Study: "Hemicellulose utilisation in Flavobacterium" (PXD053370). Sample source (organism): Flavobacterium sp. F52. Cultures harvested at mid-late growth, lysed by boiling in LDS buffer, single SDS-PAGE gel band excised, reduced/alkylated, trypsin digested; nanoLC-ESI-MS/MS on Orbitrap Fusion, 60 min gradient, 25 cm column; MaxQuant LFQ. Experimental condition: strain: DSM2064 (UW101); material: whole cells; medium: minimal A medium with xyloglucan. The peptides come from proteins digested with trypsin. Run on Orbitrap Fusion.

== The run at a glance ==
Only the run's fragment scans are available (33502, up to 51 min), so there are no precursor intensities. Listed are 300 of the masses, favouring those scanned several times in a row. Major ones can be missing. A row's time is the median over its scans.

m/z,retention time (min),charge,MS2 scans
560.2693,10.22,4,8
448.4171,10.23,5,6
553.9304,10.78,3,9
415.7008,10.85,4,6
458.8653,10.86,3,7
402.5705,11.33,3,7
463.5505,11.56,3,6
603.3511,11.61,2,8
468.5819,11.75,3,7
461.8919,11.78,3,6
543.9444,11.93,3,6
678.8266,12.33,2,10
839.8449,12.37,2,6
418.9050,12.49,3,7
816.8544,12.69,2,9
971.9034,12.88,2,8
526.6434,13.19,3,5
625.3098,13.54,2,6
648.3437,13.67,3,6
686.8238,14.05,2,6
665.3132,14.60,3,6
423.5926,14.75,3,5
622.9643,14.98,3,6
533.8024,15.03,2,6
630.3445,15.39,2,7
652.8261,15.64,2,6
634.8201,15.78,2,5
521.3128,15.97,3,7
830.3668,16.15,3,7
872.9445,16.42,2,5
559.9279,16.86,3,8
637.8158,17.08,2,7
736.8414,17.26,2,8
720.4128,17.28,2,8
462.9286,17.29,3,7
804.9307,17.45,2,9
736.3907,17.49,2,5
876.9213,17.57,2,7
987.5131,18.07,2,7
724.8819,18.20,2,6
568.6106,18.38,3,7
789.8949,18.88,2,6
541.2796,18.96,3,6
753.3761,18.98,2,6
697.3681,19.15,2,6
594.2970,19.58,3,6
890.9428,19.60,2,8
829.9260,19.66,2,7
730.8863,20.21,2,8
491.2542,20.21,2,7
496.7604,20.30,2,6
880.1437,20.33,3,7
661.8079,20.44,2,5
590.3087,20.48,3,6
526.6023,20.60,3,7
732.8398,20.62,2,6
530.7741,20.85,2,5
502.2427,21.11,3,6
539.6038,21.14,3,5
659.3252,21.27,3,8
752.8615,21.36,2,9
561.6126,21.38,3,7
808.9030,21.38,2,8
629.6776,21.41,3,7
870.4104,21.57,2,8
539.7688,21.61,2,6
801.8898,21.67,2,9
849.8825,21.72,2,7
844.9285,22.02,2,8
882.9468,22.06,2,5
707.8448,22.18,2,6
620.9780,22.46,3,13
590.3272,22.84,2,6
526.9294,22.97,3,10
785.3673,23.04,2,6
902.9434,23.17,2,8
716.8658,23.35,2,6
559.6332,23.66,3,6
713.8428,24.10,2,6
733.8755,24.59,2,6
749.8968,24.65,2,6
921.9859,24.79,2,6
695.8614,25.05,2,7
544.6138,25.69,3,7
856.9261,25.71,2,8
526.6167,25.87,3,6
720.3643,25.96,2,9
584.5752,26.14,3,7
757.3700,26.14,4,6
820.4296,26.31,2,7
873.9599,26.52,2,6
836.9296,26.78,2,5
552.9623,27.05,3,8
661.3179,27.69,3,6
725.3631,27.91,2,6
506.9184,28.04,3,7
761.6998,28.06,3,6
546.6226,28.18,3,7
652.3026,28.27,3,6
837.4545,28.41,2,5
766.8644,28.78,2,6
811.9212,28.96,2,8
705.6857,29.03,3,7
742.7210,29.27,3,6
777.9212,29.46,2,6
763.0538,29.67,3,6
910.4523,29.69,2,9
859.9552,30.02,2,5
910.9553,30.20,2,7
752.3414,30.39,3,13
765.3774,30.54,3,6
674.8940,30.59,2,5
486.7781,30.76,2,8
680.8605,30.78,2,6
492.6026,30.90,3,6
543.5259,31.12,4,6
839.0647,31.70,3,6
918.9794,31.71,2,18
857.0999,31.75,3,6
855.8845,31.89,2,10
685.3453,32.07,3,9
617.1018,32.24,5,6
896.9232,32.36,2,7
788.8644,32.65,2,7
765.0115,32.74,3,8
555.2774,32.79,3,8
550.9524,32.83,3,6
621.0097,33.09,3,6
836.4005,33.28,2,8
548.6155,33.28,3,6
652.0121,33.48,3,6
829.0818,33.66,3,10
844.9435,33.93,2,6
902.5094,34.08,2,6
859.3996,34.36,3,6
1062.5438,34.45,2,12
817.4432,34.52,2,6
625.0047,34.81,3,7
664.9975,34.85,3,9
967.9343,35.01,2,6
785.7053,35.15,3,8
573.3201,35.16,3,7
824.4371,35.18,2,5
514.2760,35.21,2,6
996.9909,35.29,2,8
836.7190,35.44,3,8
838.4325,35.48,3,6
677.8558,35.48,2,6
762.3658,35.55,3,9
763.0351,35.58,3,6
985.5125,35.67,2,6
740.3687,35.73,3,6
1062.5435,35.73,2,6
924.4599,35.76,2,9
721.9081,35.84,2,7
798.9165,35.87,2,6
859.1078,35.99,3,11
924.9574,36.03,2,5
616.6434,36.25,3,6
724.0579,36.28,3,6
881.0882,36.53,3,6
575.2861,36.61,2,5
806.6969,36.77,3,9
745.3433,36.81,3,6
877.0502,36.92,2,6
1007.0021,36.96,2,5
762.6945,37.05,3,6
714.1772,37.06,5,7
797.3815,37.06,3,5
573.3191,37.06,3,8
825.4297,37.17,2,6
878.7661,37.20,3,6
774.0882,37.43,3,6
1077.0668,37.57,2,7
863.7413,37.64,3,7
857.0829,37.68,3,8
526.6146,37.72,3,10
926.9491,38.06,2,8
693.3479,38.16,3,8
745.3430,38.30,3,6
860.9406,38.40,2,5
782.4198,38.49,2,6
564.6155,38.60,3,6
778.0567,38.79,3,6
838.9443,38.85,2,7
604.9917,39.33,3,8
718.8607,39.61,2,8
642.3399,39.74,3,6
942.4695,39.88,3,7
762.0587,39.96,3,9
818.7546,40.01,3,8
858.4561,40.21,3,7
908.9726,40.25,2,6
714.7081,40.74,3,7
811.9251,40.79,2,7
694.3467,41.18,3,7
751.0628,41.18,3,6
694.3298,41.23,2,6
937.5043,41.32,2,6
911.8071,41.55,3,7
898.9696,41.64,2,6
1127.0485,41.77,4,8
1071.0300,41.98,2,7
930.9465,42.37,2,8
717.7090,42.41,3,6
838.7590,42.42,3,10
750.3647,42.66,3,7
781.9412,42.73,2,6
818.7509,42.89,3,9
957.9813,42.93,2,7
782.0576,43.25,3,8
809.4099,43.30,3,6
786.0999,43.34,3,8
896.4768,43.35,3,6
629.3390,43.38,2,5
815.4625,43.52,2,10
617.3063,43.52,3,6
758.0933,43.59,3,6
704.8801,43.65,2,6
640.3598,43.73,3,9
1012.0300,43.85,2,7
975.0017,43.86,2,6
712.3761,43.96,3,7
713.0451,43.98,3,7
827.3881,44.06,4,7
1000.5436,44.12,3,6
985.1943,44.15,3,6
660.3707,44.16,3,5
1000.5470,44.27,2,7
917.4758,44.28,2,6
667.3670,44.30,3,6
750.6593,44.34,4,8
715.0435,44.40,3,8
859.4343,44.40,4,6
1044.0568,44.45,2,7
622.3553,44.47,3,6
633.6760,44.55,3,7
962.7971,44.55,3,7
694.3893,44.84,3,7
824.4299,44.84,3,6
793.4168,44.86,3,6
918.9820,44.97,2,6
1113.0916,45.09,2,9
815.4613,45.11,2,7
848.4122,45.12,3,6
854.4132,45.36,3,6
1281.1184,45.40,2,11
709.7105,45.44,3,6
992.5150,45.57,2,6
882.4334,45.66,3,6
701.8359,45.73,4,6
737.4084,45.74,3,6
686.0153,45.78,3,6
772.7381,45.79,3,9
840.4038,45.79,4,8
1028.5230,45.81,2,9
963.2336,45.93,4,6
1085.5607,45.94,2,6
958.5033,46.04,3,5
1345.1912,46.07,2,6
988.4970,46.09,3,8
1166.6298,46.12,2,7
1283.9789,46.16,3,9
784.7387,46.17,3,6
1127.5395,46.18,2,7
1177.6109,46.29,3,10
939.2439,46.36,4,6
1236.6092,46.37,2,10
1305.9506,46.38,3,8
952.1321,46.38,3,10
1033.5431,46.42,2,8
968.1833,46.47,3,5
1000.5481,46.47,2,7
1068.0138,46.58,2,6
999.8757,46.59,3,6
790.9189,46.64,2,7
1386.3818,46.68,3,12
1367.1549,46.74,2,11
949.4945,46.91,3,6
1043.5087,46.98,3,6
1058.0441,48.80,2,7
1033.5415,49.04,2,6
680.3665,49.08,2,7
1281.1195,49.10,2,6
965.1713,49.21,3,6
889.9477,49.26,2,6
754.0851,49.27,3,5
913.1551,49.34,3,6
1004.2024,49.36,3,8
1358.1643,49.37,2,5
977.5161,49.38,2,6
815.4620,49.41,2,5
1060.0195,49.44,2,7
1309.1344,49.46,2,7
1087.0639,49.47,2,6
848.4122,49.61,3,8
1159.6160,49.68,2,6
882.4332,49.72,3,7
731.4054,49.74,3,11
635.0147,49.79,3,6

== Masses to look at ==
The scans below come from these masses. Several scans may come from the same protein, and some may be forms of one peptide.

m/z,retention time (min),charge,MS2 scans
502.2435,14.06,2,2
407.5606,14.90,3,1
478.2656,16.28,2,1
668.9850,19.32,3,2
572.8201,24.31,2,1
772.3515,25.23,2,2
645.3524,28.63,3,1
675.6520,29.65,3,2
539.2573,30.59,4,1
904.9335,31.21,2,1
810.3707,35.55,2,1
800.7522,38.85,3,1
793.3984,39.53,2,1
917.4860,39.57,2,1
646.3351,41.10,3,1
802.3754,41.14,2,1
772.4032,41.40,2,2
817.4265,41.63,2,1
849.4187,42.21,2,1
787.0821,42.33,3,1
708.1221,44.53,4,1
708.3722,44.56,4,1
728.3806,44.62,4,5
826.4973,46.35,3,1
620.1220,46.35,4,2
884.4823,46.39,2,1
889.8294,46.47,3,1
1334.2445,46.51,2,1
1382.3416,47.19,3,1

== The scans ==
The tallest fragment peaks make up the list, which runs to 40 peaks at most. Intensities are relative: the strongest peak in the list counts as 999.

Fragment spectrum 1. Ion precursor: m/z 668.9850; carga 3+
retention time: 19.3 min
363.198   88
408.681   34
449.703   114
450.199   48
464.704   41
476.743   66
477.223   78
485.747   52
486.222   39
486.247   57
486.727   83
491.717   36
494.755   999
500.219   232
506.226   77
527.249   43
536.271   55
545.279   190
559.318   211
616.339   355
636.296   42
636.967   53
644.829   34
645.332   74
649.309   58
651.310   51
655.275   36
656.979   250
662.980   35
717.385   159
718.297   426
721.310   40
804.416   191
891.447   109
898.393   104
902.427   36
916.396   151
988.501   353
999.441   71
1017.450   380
Assigned peaks:
- y10(2+), 494.755
- b6, 718.297
- b9, 1017.450
- y6, 616.339
- y10, 988.501
- b9-18(2+), 500.219
- y5, 559.318
- y8, 804.416
- y11(2+), 545.279
- y7, 717.385
- b8, 916.396
- b8-18(2+), 449.703
- y9, 891.447
- b8-18, 898.393
- y3, 363.198
- b4, 506.226
- b9-18, 999.441
- y10-17(2+), 486.247
- y11-18(2+), 536.271
- y10-18(2+), 485.747
- precursor-18(3+), 662.980
What it could be:
1) KFDDPDPTTPSSTGPVSTR: 99%

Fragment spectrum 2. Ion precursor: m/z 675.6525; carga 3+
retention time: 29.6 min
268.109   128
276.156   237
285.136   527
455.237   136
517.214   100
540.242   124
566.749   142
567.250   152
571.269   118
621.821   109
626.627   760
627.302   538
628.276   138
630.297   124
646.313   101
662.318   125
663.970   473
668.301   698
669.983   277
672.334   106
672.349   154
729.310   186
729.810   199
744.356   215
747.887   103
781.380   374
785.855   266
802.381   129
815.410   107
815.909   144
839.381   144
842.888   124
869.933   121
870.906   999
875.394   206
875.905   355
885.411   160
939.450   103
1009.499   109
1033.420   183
Assigned peaks:
- y15(2+), 870.906
- y16(3+), 626.627
- b2, 285.136
- precursor-17(3+), 669.983
- y13(2+), 785.855
- y2, 276.156
- b13-18(2+), 744.356
- b15(2+), 875.394
- y12(2+) iso1, 729.810
- y12(2+), 729.310
- b8, 885.411
- y6, 839.381
- y10(2+), 628.276
- b4, 455.237
- y8, 1009.499
- y16(2+), 939.450
What it could be:
1) FHGLLSDDMAVYREDEK: 99%

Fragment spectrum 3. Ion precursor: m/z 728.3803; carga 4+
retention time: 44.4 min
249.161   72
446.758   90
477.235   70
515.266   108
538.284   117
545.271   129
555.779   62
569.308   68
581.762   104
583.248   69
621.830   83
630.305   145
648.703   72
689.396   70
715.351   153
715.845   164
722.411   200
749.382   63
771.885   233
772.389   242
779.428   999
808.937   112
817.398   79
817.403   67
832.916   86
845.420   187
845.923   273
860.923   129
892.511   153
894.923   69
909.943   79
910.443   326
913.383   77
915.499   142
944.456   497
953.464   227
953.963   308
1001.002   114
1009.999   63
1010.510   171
Assigned peaks:
- y7, 779.428
- b17-18(2+), 944.456
- b17(2+) iso1, 953.963
- b15(2+) iso1, 845.923
- b14(2+) iso1, 772.389
- b14(2+), 771.885
- b17(2+), 953.464
- y6, 722.411
- b15(2+), 845.420
- b13(2+), 715.351
- y8, 892.511
- y4, 538.284
- b18-18(2+), 1001.002
- y8(2+), 446.758
- b16(2+), 909.943
- b13(3+), 477.235
- b18(2+), 1009.999
What it could be:
1) VPVQHFGENIHGNIFESLIGAIYLDK: 90%

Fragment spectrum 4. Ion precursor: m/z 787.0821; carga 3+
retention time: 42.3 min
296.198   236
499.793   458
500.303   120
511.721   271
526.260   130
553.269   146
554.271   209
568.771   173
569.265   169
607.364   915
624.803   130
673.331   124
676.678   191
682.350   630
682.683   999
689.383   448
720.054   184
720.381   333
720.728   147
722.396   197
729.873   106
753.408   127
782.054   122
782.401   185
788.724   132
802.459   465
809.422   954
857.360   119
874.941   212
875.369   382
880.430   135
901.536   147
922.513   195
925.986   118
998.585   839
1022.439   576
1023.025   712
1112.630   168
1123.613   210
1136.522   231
Assigned peaks: none
What it could be: unassigned
A peptide near this m/z would explain some peaks: MNHYETVFILNPVLSEVQVK/3 at m/z 787.41, with y6 689.383, b7 875.369, y8 901.536, y9 998.585, b8 1022.439, y10 1112.630

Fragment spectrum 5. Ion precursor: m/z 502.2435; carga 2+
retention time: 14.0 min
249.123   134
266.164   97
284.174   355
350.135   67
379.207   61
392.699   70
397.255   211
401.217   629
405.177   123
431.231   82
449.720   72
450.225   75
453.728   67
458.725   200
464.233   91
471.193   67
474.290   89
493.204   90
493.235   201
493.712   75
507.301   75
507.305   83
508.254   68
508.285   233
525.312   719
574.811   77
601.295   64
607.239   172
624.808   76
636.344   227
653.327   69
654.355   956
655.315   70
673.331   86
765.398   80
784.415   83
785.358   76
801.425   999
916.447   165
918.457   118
Assigned peaks:
- y6, 801.425
- y5, 654.355
- y4, 525.312
- y6(2+), 401.217
- y2, 284.174
- y4-17, 508.285
- y5-18, 636.344
- y3, 397.255
- precursor-18(2+), 493.235
- y7(2+), 458.725
- b5, 607.239
- y7, 916.447
- internal FEQ, 405.177
- y4-18, 507.305
- y7-17(2+), 450.225
- y7-18(2+), 449.720
- y6-17(2+), 392.699
- internal EQIH, 508.254
- b3, 350.135
- internal QIH, 379.207
What it could be:
1) SDFEQIHK: 99%

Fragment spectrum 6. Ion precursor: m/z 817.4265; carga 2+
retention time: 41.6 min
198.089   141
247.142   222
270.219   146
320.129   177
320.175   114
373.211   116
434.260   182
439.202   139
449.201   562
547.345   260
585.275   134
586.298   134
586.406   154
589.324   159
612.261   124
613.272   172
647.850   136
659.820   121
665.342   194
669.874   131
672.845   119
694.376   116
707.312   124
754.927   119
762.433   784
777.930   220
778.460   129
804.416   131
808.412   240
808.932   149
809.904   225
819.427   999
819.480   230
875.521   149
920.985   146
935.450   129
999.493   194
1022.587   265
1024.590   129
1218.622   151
Assigned peaks:
- y7, 762.433
- b4, 449.201
- y9, 1022.587
- y5, 547.345
- precursor-18(2+), 808.412
- b2, 247.142
- y4, 434.260
- y8, 875.521
- b5, 612.261
- y7-17(2+), 373.211
What it could be:
1) FVSDYFITNLSISK: 99%

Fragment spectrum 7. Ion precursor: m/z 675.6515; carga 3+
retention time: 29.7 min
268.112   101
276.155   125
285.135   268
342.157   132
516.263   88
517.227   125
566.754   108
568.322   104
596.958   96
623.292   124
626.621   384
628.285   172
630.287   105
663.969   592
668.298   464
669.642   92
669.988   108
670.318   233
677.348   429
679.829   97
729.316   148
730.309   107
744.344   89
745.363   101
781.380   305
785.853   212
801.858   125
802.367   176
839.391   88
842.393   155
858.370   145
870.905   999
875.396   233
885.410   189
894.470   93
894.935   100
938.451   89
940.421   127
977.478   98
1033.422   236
The same precursor as scan 2 and at about the same time. The peaks in common include scan 2's b8, b15(2+), y2, y6, y10(2+), y12(2+), y13(2+) and y15(2+).
Assigned peaks:
- y15(2+), 870.905
- b2, 285.135
- b15(2+), 875.396
- y13(2+), 785.853
- b8, 885.410
- y10(2+), 628.285
- y14(2+), 842.393
- y12(2+), 729.316
- b3, 342.157
- y2, 276.155
- b5, 568.322
- precursor-18(3+), 669.642
- b13-18(2+), 744.344
- y7, 938.451
- y6, 839.391
What it could be:
1) FHGLLSDDMAVYREDEK: 99%

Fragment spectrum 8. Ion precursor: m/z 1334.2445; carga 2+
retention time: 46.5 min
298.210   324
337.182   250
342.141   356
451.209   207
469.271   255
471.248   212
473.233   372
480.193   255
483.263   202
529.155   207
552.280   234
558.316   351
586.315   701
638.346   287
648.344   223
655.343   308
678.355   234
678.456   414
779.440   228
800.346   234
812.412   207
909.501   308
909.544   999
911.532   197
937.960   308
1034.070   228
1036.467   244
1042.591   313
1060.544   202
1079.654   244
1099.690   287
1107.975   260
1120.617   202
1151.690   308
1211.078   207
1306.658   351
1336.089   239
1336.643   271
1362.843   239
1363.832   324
Assigned peaks:
- b9, 909.544
- b6, 586.315
- b5, 473.233
- y5-17, 558.316
- b11, 1079.654
- b14, 1362.843
- b8-17, 779.440
- y10-17, 1060.544
What it could be:
1) LSQSGLPLIGLAIVPMPGANYLDISK: 60%
2) none of these: 40%

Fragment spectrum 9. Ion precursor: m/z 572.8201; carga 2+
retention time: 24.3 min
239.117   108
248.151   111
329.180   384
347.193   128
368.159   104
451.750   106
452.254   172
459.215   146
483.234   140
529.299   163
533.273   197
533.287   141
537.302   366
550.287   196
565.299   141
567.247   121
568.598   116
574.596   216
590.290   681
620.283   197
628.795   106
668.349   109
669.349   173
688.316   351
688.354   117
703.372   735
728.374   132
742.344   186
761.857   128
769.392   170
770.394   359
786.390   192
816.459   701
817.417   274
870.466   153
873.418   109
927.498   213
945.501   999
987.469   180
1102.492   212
Assigned peaks:
- y8, 945.501
- y6, 703.372
- y7, 816.459
- y5, 590.290
- b3, 329.180
- y9(2+), 537.302
- b8, 927.498
- y4, 533.273
- y3, 347.193
What it could be:
1) AKELLGWEAK: 85%
2) AKEILGWEAK: 15%
The I/L forms fit the peaks equally well.

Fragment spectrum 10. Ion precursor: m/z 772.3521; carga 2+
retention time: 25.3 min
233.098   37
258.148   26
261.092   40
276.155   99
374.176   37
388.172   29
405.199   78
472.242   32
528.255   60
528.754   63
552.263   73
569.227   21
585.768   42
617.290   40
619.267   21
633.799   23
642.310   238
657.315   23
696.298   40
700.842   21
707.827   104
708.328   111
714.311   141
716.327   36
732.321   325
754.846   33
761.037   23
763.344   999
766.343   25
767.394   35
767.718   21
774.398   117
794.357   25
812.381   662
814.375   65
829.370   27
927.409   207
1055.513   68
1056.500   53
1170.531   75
Assigned peaks:
- precursor-18(2+), 763.344
- y6, 812.381
- b6, 732.321
- y10(2+), 642.310
- y7, 927.409
- b6-18, 714.311
- y11(2+) iso1, 708.328
- y11(2+), 707.827
- y2, 276.155
- y3, 405.199
- y9, 1170.531
- y4, 552.263
- y8, 1055.513
- y8(2+) iso1, 528.754
- y8(2+), 528.255
- y9(2+), 585.768
- b2, 261.092
- b5, 617.290
- b3, 374.176
- a2, 233.098
- internal LDKD, 472.242
- y3-17, 388.172
- b7, 829.370
- y2-18, 258.148
- y6-18, 794.357
- y10-17(2+), 633.799
- internal YFEE, 569.227
What it could be:
1) EMLDKDPYFEEK: 99%

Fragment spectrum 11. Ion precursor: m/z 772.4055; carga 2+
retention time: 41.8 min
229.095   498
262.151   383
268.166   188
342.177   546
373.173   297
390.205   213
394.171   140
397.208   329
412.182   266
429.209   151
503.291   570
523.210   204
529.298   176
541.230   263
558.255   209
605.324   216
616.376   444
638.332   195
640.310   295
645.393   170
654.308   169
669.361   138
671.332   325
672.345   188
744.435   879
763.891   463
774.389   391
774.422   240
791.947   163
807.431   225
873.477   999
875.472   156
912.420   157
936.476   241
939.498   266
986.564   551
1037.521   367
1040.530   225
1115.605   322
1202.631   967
Assigned peaks:
- y7, 873.477
- y10, 1202.631
- y6, 744.435
- y4, 503.291
- y8, 986.564
- b3, 342.177
- b2, 229.095
- precursor-17(2+), 763.891
- y5, 616.376
- y2, 262.151
- b6, 671.332
- y9, 1115.605
- b4-17, 412.182
- b5-17, 541.230
- y3, 390.205
- b5, 558.255
- b6-17, 654.308
- b4, 429.209
What it could be:
1) NNISEIEQLLQSR: 99%

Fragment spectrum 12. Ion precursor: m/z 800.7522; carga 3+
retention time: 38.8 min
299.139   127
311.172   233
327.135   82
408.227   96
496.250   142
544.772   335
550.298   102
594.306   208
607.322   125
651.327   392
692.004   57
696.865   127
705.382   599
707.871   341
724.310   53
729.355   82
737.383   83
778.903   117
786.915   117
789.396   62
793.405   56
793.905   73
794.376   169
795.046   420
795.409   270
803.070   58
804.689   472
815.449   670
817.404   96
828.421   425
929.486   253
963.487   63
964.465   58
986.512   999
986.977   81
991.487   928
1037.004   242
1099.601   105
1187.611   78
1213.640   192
Assigned peaks:
- y9, 986.512
- b8, 991.487
- y7, 815.449
- y13(2+), 705.382
- b7, 828.421
- b11(2+), 651.327
- b12(2+), 707.871
- b9(2+), 544.772
- y8, 929.486
- internal PVN, 311.172
- b10(2+), 594.306
- y11, 1213.640
- b8(2+), 496.250
- y13-17(2+), 696.865
- y11(2+), 607.322
- y14(2+), 786.915
- y10, 1099.601
- y10(2+), 550.298
- y7(2+), 408.227
- b6, 729.355
- b10, 1187.611
- b14(2+) iso1, 793.905
- a8, 963.487
- b14(2+), 793.405
What it could be:
1) LLHSDYVYPVNIGNPDEITIK: 90%

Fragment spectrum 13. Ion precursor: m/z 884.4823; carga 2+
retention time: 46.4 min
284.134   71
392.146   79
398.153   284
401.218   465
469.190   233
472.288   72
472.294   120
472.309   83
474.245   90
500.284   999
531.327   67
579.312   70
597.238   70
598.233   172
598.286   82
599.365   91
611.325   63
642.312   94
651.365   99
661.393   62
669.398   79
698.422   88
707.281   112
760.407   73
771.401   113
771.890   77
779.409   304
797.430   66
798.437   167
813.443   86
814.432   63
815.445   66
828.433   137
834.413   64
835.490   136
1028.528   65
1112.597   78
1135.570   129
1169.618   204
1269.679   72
Assigned peaks: none
What it could be: no reliable match

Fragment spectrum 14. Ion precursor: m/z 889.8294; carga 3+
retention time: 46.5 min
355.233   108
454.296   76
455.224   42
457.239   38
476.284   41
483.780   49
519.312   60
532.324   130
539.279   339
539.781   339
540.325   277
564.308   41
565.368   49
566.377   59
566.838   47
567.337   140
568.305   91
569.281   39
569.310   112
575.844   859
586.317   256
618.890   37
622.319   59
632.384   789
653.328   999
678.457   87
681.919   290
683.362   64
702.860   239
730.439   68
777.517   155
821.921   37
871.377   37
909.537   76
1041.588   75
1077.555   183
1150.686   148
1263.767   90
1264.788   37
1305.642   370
Assigned peaks:
- y12(2+), 653.328
- y12, 1305.642
- y10(2+), 539.279
- y10(2+) iso1, 539.781
- b6, 586.317
- y13(2+), 702.860
- y10, 1077.555
- b12, 1150.686
- internal IGLA, 355.233
- b6-18, 568.305
- b13, 1263.767
- b9, 909.537
- y20(2+), 1041.588
- b7, 683.362
- internal PLIGLA, 565.368
- b5-18, 455.224
What it could be:
1) LSQSGLPLIGLAIVPMPGANYLDISK: 90%

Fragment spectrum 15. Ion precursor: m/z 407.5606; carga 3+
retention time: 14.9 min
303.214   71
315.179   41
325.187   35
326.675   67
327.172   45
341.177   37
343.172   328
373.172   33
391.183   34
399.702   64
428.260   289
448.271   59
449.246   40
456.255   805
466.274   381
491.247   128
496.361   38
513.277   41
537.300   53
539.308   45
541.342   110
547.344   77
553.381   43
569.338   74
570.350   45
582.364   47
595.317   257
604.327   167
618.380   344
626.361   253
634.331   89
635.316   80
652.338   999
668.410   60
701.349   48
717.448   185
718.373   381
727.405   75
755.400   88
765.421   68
Assigned peaks:
- y5, 652.338
- b4, 456.255
- y3, 466.274
- b3, 343.172
- a4, 428.260
- y4, 595.317
- b6, 626.361
- a5, 541.342
- y5-18, 634.331
- b7, 755.400
- y5-17, 635.316
- a7, 727.405
- b5, 569.338
- y2, 303.214
- y6, 765.421
- y5(2+), 326.675
- a3, 315.179
- y3-17, 449.246
What it could be:
1) GRELLGEYKR: 99%

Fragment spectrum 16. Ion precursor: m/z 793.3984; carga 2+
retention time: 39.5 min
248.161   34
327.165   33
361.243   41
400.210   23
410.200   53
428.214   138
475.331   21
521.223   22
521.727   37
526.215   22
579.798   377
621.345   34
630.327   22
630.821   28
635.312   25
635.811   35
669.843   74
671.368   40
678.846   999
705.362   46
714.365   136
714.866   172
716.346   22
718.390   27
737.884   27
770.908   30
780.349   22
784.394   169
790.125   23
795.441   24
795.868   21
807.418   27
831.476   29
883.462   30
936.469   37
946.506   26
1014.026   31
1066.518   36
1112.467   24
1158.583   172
Assigned peaks:
- y12(2+), 678.846
- y10(2+), 579.798
- y13(2+) iso1, 714.866
- y10, 1158.583
- precursor-18(2+), 784.394
- b5, 428.214
- y13(2+), 714.365
- y12-18(2+), 669.843
- b5-18, 410.200
- y13-18(2+), 705.362
- y3, 361.243
- y2, 248.161
- b4, 327.165
- y7, 831.476
- y6, 718.390
- y8, 946.506
- b11, 1112.467
- internal PTPDD, 526.215
- y11(2+), 630.327
What it could be:
1) TGAPTPDDLDELLTK: 99%

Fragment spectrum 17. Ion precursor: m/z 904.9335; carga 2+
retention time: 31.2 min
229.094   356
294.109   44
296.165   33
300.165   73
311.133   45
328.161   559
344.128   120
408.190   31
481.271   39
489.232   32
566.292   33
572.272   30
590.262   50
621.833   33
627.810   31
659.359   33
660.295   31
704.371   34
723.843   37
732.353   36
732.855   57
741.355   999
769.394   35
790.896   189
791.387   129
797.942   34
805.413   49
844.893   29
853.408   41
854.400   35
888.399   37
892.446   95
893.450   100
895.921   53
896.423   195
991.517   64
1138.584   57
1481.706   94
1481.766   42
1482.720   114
Assigned peaks:
- y13(2+), 741.355
- b3, 328.161
- b2, 229.094
- precursor-17(2+), 896.423
- y14(2+), 790.896
- internal PMD, 344.128
- y13 iso1, 1482.720
- y8 iso1, 893.450
- y8, 892.446
- y13, 1481.706
- a3, 300.165
- y9, 991.517
- y10, 1138.584
- y13-18(2+) iso1, 732.855
- precursor-18(2+), 895.921
- internal PMDFV, 590.262
- y7, 805.413
- b3-17, 311.133
- y13-18(2+), 732.353
- y6, 704.371
- b4-17, 408.190
What it could be:
1) NNVPMDFVSTHTYGVK: 90%

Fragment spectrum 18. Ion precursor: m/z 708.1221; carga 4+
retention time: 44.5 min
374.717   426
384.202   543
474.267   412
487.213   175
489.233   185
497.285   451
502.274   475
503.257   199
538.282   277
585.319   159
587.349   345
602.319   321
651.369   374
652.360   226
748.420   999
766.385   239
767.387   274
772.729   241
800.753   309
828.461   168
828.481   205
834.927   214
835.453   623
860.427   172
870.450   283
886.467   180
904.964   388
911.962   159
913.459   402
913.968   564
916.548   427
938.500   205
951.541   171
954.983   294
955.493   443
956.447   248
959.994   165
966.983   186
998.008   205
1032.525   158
Assigned peaks:
- y6, 748.420
- y7, 835.453
- b16(2+) iso1, 913.968
- b3, 384.202
- y9(2+), 502.274
- b4, 497.285
- y6(2+), 374.717
- b16(2+), 913.459
- internal PIDYL, 602.319
- y4, 538.282
- b7 iso1, 767.387
- b7, 766.385
- y17-17(2+), 966.983
- internal PIDY, 489.233
What it could be:
1) FVHIPGDLDYILHFASPASPIDYLK as its M+1 isotope: 90%

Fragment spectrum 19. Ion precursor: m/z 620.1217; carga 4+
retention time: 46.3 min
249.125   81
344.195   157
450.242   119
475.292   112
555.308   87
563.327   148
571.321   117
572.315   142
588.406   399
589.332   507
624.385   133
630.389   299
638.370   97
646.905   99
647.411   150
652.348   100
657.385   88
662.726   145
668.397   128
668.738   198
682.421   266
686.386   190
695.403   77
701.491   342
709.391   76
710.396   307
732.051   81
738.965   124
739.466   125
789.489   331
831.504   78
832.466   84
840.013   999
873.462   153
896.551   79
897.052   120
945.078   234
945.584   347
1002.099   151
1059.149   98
Assigned peaks:
- y15(2+), 840.013
- b5, 589.332
- y5, 588.406
- y17(2+) iso1, 945.584
- y6, 701.491
- y14(2+), 789.489
- y17(3+), 630.389
- y12(2+), 682.421
- y17(2+), 945.078
- y18(3+) iso1, 668.738
- b6, 686.386
- b3-18, 344.195
- y18(2+), 1002.099
- y11(2+) iso1, 647.411
- y18(3+), 668.397
- y13(2+) iso1, 739.466
- y13(2+), 738.965
- y16(2+) iso1, 897.052
- b5-18, 571.321
- b4, 475.292
- y11(2+), 646.905
- b15(2+), 832.466
- b2, 249.125
- y16(2+), 896.551
- y15-17(2+), 831.504
What it could be:
1) FTILNPLTTIAHINNILSIIKK: 90%
Looks chimeric with: ENIVVPGIYYFIFQR/3 at m/z 620.00, with y3 450.242, b5 555.308, y4 563.327, b7 709.391, y5 710.396, y6 873.462

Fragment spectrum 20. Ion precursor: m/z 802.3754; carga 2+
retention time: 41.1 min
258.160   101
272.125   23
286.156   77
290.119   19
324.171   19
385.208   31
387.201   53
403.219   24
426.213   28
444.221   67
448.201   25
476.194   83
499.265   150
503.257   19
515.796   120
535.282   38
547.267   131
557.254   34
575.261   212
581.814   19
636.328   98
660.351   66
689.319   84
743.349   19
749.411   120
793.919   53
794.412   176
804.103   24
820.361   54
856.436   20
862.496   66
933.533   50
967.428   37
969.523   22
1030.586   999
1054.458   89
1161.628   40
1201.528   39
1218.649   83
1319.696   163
Assigned peaks:
- y9, 1054.458
- y6, 689.319
- y7, 820.361
- y10, 1201.528
- y8, 967.428
- b4-18, 385.208
- b4, 403.219
- b3-18, 272.125
- y4, 503.257
What it could be:
1) STTLFSFMGENVDR: 90%
Looks chimeric with: WVTGMPALLTSATTR/2 at m/z 802.92, with b2 286.156, b3 387.201, b4 444.221, y5 535.282, b5 575.261, y6 636.328, b7 743.349, y7 749.411, b8 856.436, y8 862.496, y9 933.533, b9 969.523, y10 1030.586, y11 1161.628, y12 1218.649, y13 1319.696

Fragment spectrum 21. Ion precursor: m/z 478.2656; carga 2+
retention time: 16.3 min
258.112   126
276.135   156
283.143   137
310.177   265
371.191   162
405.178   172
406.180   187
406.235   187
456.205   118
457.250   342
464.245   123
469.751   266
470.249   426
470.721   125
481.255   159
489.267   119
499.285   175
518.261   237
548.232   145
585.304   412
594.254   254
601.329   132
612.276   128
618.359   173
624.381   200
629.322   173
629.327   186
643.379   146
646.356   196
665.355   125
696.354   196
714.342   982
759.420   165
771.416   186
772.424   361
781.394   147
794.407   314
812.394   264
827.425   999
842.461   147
Assigned peaks:
- y6, 827.425
- y5, 714.342
- y4, 585.304
- y3, 457.250
- precursor-17(2+), 469.751
- y2, 310.177
- internal LEQF, 518.261
- b5, 646.356
- b5-17, 629.327
- b4, 499.285
- a5, 618.359
- internal EQF, 405.178
- internal LEQ, 371.191
- internal QF, 276.135
What it could be:
1) KLEQFYK: 95%

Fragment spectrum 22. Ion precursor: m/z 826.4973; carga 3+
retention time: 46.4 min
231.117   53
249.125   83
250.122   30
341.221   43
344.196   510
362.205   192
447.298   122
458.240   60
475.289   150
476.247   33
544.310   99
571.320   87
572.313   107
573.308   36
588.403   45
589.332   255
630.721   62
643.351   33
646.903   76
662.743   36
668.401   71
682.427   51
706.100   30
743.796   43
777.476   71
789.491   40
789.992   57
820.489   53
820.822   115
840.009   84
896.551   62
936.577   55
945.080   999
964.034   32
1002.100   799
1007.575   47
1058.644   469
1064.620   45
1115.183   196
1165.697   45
The same neutral mass as scan 19, in a different charge state and at about the same time. The peaks in common include scan 19's y5, y11(2+), y12(2+), y14(2+), y15(2+), y16(2+), y17(2+) and y18(2+).
Assigned peaks:
- y17(2+), 945.080
- y18(2+), 1002.100
- b3-18, 344.196
- y19(2+), 1058.644
- b5, 589.332
- y20(2+), 1115.183
- b3, 362.205
- b4, 475.289
- a4, 447.298
- precursor-17(3+), 820.822
- b5-17, 572.313
- b5-18, 571.320
- y15(2+), 840.009
- b2, 249.125
- y11(2+), 646.903
- y21(3+), 777.476
- y16(2+), 896.551
- y14(2+) iso1, 789.992
- y17-17(2+), 936.577
- precursor-18(3+), 820.489
- y12(2+), 682.427
- y5, 588.403
- y21(2+), 1165.697
- y20(3+), 743.796
- y14(2+), 789.491
- y19(3+), 706.100
What it could be:
1) FTILNPLTTIAHINNILSIIKK: 99%

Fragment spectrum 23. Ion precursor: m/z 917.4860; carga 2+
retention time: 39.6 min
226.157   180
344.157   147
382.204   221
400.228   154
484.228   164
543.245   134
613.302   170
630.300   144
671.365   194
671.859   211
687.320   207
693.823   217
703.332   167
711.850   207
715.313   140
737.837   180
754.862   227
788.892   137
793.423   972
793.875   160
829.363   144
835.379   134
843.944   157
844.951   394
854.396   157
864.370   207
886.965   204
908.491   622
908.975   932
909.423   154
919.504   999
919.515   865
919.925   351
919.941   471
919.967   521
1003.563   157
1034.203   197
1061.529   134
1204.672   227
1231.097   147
Assigned peaks:
- y15(2+), 793.423
- precursor-17(2+), 908.975
- y12, 1204.672
- b6, 687.320
- y13(2+), 671.365
- y16(2+), 843.944
- internal NTQ, 344.157
- b5, 630.300
- b10, 1061.529
What it could be:
1) FTPFHGGFGLLNTQGIK: 90%

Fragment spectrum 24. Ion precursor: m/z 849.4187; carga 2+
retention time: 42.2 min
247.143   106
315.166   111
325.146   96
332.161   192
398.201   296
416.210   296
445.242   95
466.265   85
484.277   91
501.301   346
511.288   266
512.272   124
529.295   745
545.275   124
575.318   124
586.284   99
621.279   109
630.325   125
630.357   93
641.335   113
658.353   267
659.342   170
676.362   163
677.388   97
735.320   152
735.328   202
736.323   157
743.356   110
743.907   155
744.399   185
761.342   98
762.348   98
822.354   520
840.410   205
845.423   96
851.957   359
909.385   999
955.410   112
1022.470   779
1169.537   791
Assigned peaks:
- y7, 909.385
- y9, 1169.537
- y8, 1022.470
- b5, 529.295
- y6, 822.354
- a5, 501.301
- b4-18, 398.201
- b4, 416.210
- b6-18, 658.353
- b5-18, 511.288
- precursor-18(2+), 840.410
- y5, 735.328
- b6-17, 659.342
- b6, 676.362
- b5-17, 512.272
- y4, 621.279
What it could be:
1) SITNIFLSSNWMER: 55%
2) TISNIFLSSNWMER: 35%
The fragments do not clearly separate these candidates.

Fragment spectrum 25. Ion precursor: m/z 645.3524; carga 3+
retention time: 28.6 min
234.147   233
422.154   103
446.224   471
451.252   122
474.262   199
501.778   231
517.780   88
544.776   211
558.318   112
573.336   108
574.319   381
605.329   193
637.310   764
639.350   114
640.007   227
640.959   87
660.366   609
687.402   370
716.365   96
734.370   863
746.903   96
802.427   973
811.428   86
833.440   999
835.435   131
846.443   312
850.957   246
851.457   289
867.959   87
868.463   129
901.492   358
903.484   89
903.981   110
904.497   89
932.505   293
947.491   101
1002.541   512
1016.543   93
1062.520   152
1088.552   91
Assigned peaks:
- b7, 833.440
- y7, 802.427
- b6, 734.370
- y9, 1002.541
- y4, 446.224
- y5, 574.319
- y6, 687.402
- y8, 901.492
- b8, 932.505
- b15(2+) iso1, 851.457
- b15(2+), 850.957
- y2, 234.147
- y9(2+), 501.778
- b5, 605.329
- y15(2+) iso1, 868.463
- y8(2+), 451.252
- precursor-18(3+), 639.350
- y16(2+) iso1, 903.981
- internal EYE, 422.154
- b6-18, 716.365
- y13(2+), 746.903
- y16(2+), 903.484
- y15(2+), 867.959
- y14(2+), 811.428
What it could be:
1) KAIEYEVVTVDLKPDSK: 99%
Looks chimeric with: QTDTWSVGLER/2 at m/z 646.32, with y5 573.336, y6 660.366, y7 846.443, y8 947.491, y9 1062.520

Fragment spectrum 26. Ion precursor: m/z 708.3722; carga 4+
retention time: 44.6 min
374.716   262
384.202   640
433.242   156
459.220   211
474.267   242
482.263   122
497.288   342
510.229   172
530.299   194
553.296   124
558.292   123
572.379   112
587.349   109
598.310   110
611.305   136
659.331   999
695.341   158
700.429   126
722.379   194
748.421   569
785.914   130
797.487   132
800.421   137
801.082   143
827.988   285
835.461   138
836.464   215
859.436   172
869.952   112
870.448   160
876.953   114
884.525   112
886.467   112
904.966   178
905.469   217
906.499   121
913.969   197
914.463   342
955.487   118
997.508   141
Assigned peaks:
- b3, 384.202
- y6, 748.421
- b4, 497.288
- y6(2+), 374.716
- y15(2+), 836.464
- b15(2+) iso1, 870.448
- b18(2+), 997.508
- y7, 835.461
- y8, 906.499
- b15(2+), 869.952
What it could be:
1) FVHIPGDLDYILHFASPASPIDYLK as its M+2 isotope: 85%
2) none of these: 15%

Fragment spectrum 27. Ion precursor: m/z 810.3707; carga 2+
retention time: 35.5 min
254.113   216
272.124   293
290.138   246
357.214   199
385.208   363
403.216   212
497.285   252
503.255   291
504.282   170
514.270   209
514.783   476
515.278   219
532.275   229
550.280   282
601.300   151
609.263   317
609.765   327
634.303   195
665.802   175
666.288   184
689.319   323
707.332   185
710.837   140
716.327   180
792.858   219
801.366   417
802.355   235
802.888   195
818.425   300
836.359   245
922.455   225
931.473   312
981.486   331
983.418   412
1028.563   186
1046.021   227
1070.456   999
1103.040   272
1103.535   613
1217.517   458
Compared with scan 20, this peptide measures about 15.99 Da heavier. Shared peaks include scan 20's b4, y4 and y6. Shifted by that mass: scan 20's y7 to 836.359, y8 to 983.418, y9 to 1070.456, y10 to 1217.517.
Assigned peaks:
- y9, 1070.456
- y10, 1217.517
- precursor-18(2+), 801.366
- y8, 983.418
- b4-18, 385.208
- y10(2+) iso1, 609.765
- y6, 689.319
- y10(2+), 609.263
- b3-18, 272.124
- y4, 503.255
- b5, 550.280
- y7, 836.359
- b5-18, 532.275
- b4, 403.216
- y12-18(2+), 707.332
- y12(2+), 716.327
- y11(2+), 665.802
What it could be:
1) STTLFSFM[+15.9949]GENVDR: 99%

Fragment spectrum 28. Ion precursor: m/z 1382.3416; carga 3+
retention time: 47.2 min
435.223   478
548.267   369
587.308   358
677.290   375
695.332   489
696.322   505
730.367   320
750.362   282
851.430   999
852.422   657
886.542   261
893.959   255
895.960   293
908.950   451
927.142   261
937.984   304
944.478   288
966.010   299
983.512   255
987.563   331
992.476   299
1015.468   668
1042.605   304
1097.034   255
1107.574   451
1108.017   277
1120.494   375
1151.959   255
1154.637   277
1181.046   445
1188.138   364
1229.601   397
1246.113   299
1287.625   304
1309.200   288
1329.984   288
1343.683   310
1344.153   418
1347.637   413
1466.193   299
Assigned peaks: none
What it could be: unidentified

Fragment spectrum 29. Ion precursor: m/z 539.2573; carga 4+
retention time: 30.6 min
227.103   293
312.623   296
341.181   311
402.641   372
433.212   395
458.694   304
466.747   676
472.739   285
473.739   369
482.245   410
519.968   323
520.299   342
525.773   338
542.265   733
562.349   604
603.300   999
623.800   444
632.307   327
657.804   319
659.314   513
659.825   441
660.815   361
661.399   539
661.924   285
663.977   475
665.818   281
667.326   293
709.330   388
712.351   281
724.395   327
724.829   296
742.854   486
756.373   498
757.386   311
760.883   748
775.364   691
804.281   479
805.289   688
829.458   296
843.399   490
Assigned peaks:
- y9(2+), 542.265
- y13(2+), 775.364
- y11(2+), 659.314
- y10(2+), 623.800
- y8(2+), 473.739
- y12(2+), 724.829
What it could be:
1) FQESITMAYHTFHGVETR: 90%

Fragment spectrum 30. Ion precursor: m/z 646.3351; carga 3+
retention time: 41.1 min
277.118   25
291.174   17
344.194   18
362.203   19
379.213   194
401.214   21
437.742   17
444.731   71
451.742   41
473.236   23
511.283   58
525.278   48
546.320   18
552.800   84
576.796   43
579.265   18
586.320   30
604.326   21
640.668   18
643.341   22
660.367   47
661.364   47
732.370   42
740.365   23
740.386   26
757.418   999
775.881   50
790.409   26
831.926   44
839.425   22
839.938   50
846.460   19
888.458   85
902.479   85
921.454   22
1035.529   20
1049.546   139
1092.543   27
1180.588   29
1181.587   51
Assigned peaks:
- y8, 757.418
- y8(2+), 379.213
- b9, 1049.546
- b8, 902.479
- y9, 888.458
- y9(2+), 444.731
- b9(2+), 525.278
- y7, 660.367
- b6, 732.370
- b8(2+), 451.742
- internal PFVEL, 586.320
- b10, 1180.588
- y11, 1092.543
- y8-17, 740.386
- internal PFVE, 473.236
- y16(2+), 839.425
- y7-17, 643.341
- y10, 1035.529
- y4, 362.203
- y6, 546.320
- precursor-17(3+), 640.668
- y4-18, 344.194
What it could be:
1) MKPFVELGFMPNALASGK: 99%

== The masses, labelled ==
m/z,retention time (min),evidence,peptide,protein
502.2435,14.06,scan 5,SDFEQIHK,-
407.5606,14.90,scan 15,GRELLGEYKR,SusD family protein (A0AAC9D2B5)
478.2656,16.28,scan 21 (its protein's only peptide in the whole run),KLEQFYK,HEAT repeat domain-containing protein (A0ABY0LQI5) (rests on one peptide)
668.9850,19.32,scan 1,KFDDPDPTTPSSTGPVSTR,SusD family protein (A0AAC9D2B5)
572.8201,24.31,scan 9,AKELLGWEAK,UDP-glucuronate decarboxylase (A0A444W2D9)
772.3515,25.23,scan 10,EMLDKDPYFEEK,-
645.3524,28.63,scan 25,KAIEYEVVTVDLKPDSK,-
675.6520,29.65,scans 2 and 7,FHGLLSDDMAVYREDEK,Putative beta-xylosidase (A0A444W0N5)
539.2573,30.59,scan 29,FQESITMAYHTFHGVETR,UDP-glucuronate decarboxylase (A0A444W2D9)
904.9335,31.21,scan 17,NNVPMDFVSTHTYGVK,Putative beta-xylosidase (A0A444W0N5)
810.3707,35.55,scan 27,STTLFSFM[+15.9949]GENVDR,-
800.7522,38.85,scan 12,LLHSDYVYPVNIGNPDEITIK,UDP-glucuronate decarboxylase (A0A444W2D9)
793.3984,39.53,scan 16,TGAPTPDDLDELLTK,-
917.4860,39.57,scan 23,FTPFHGGFGLLNTQGIK,Putative beta-xylosidase (A0A444W0N5)
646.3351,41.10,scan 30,MKPFVELGFMPNALASGK,Putative beta-xylosidase (A0A444W0N5)
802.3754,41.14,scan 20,STTLFSFMGENVDR,-
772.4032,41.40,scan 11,NNISEIEQLLQSR,-
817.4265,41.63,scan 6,FVSDYFITNLSISK,-
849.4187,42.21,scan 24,SITNIFLSSNWMER (uncertain),-
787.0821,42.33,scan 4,unlabelled,-
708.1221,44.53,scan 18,FVHIPGDLDYILHFASPASPIDYLK as its M+1 isotope,-
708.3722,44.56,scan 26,FVHIPGDLDYILHFASPASPIDYLK as its M+2 isotope,-
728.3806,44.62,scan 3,VPVQHFGENIHGNIFESLIGAIYLDK,-
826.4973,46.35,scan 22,FTILNPLTTIAHINNILSIIKK,-
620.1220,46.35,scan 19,FTILNPLTTIAHINNILSIIKK,-
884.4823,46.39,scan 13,unlabelled,-
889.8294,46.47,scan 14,LSQSGLPLIGLAIVPMPGANYLDISK,-
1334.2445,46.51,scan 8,LSQSGLPLIGLAIVPMPGANYLDISK (uncertain),-
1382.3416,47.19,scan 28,unlabelled,-

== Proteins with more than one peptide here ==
- Scans 1 and 15: 2 peptides of SusD family protein (BB050_03230, A0AAC9D2B5, Flavobacterium anhuiense). These scans cover residues 414-432 and 490-499 of its 557 residues.
- Scans 2, 7, 17, 23 and 30: 4 peptides of Putative beta-xylosidase (NU08_1759, A0A444W0N5, Flavobacterium anhuiense). These scans cover residues 78-94, 116-133, 238-253 and 350-366 of its 523 residues.
- Scans 9, 12 and 29: 3 peptides of UDP-glucuronate decarboxylase (NU08_0632, A0A444W2D9, Flavobacterium anhuiense). These scans cover residues 152-169, 227-247 and 283-292 of its 327 residues.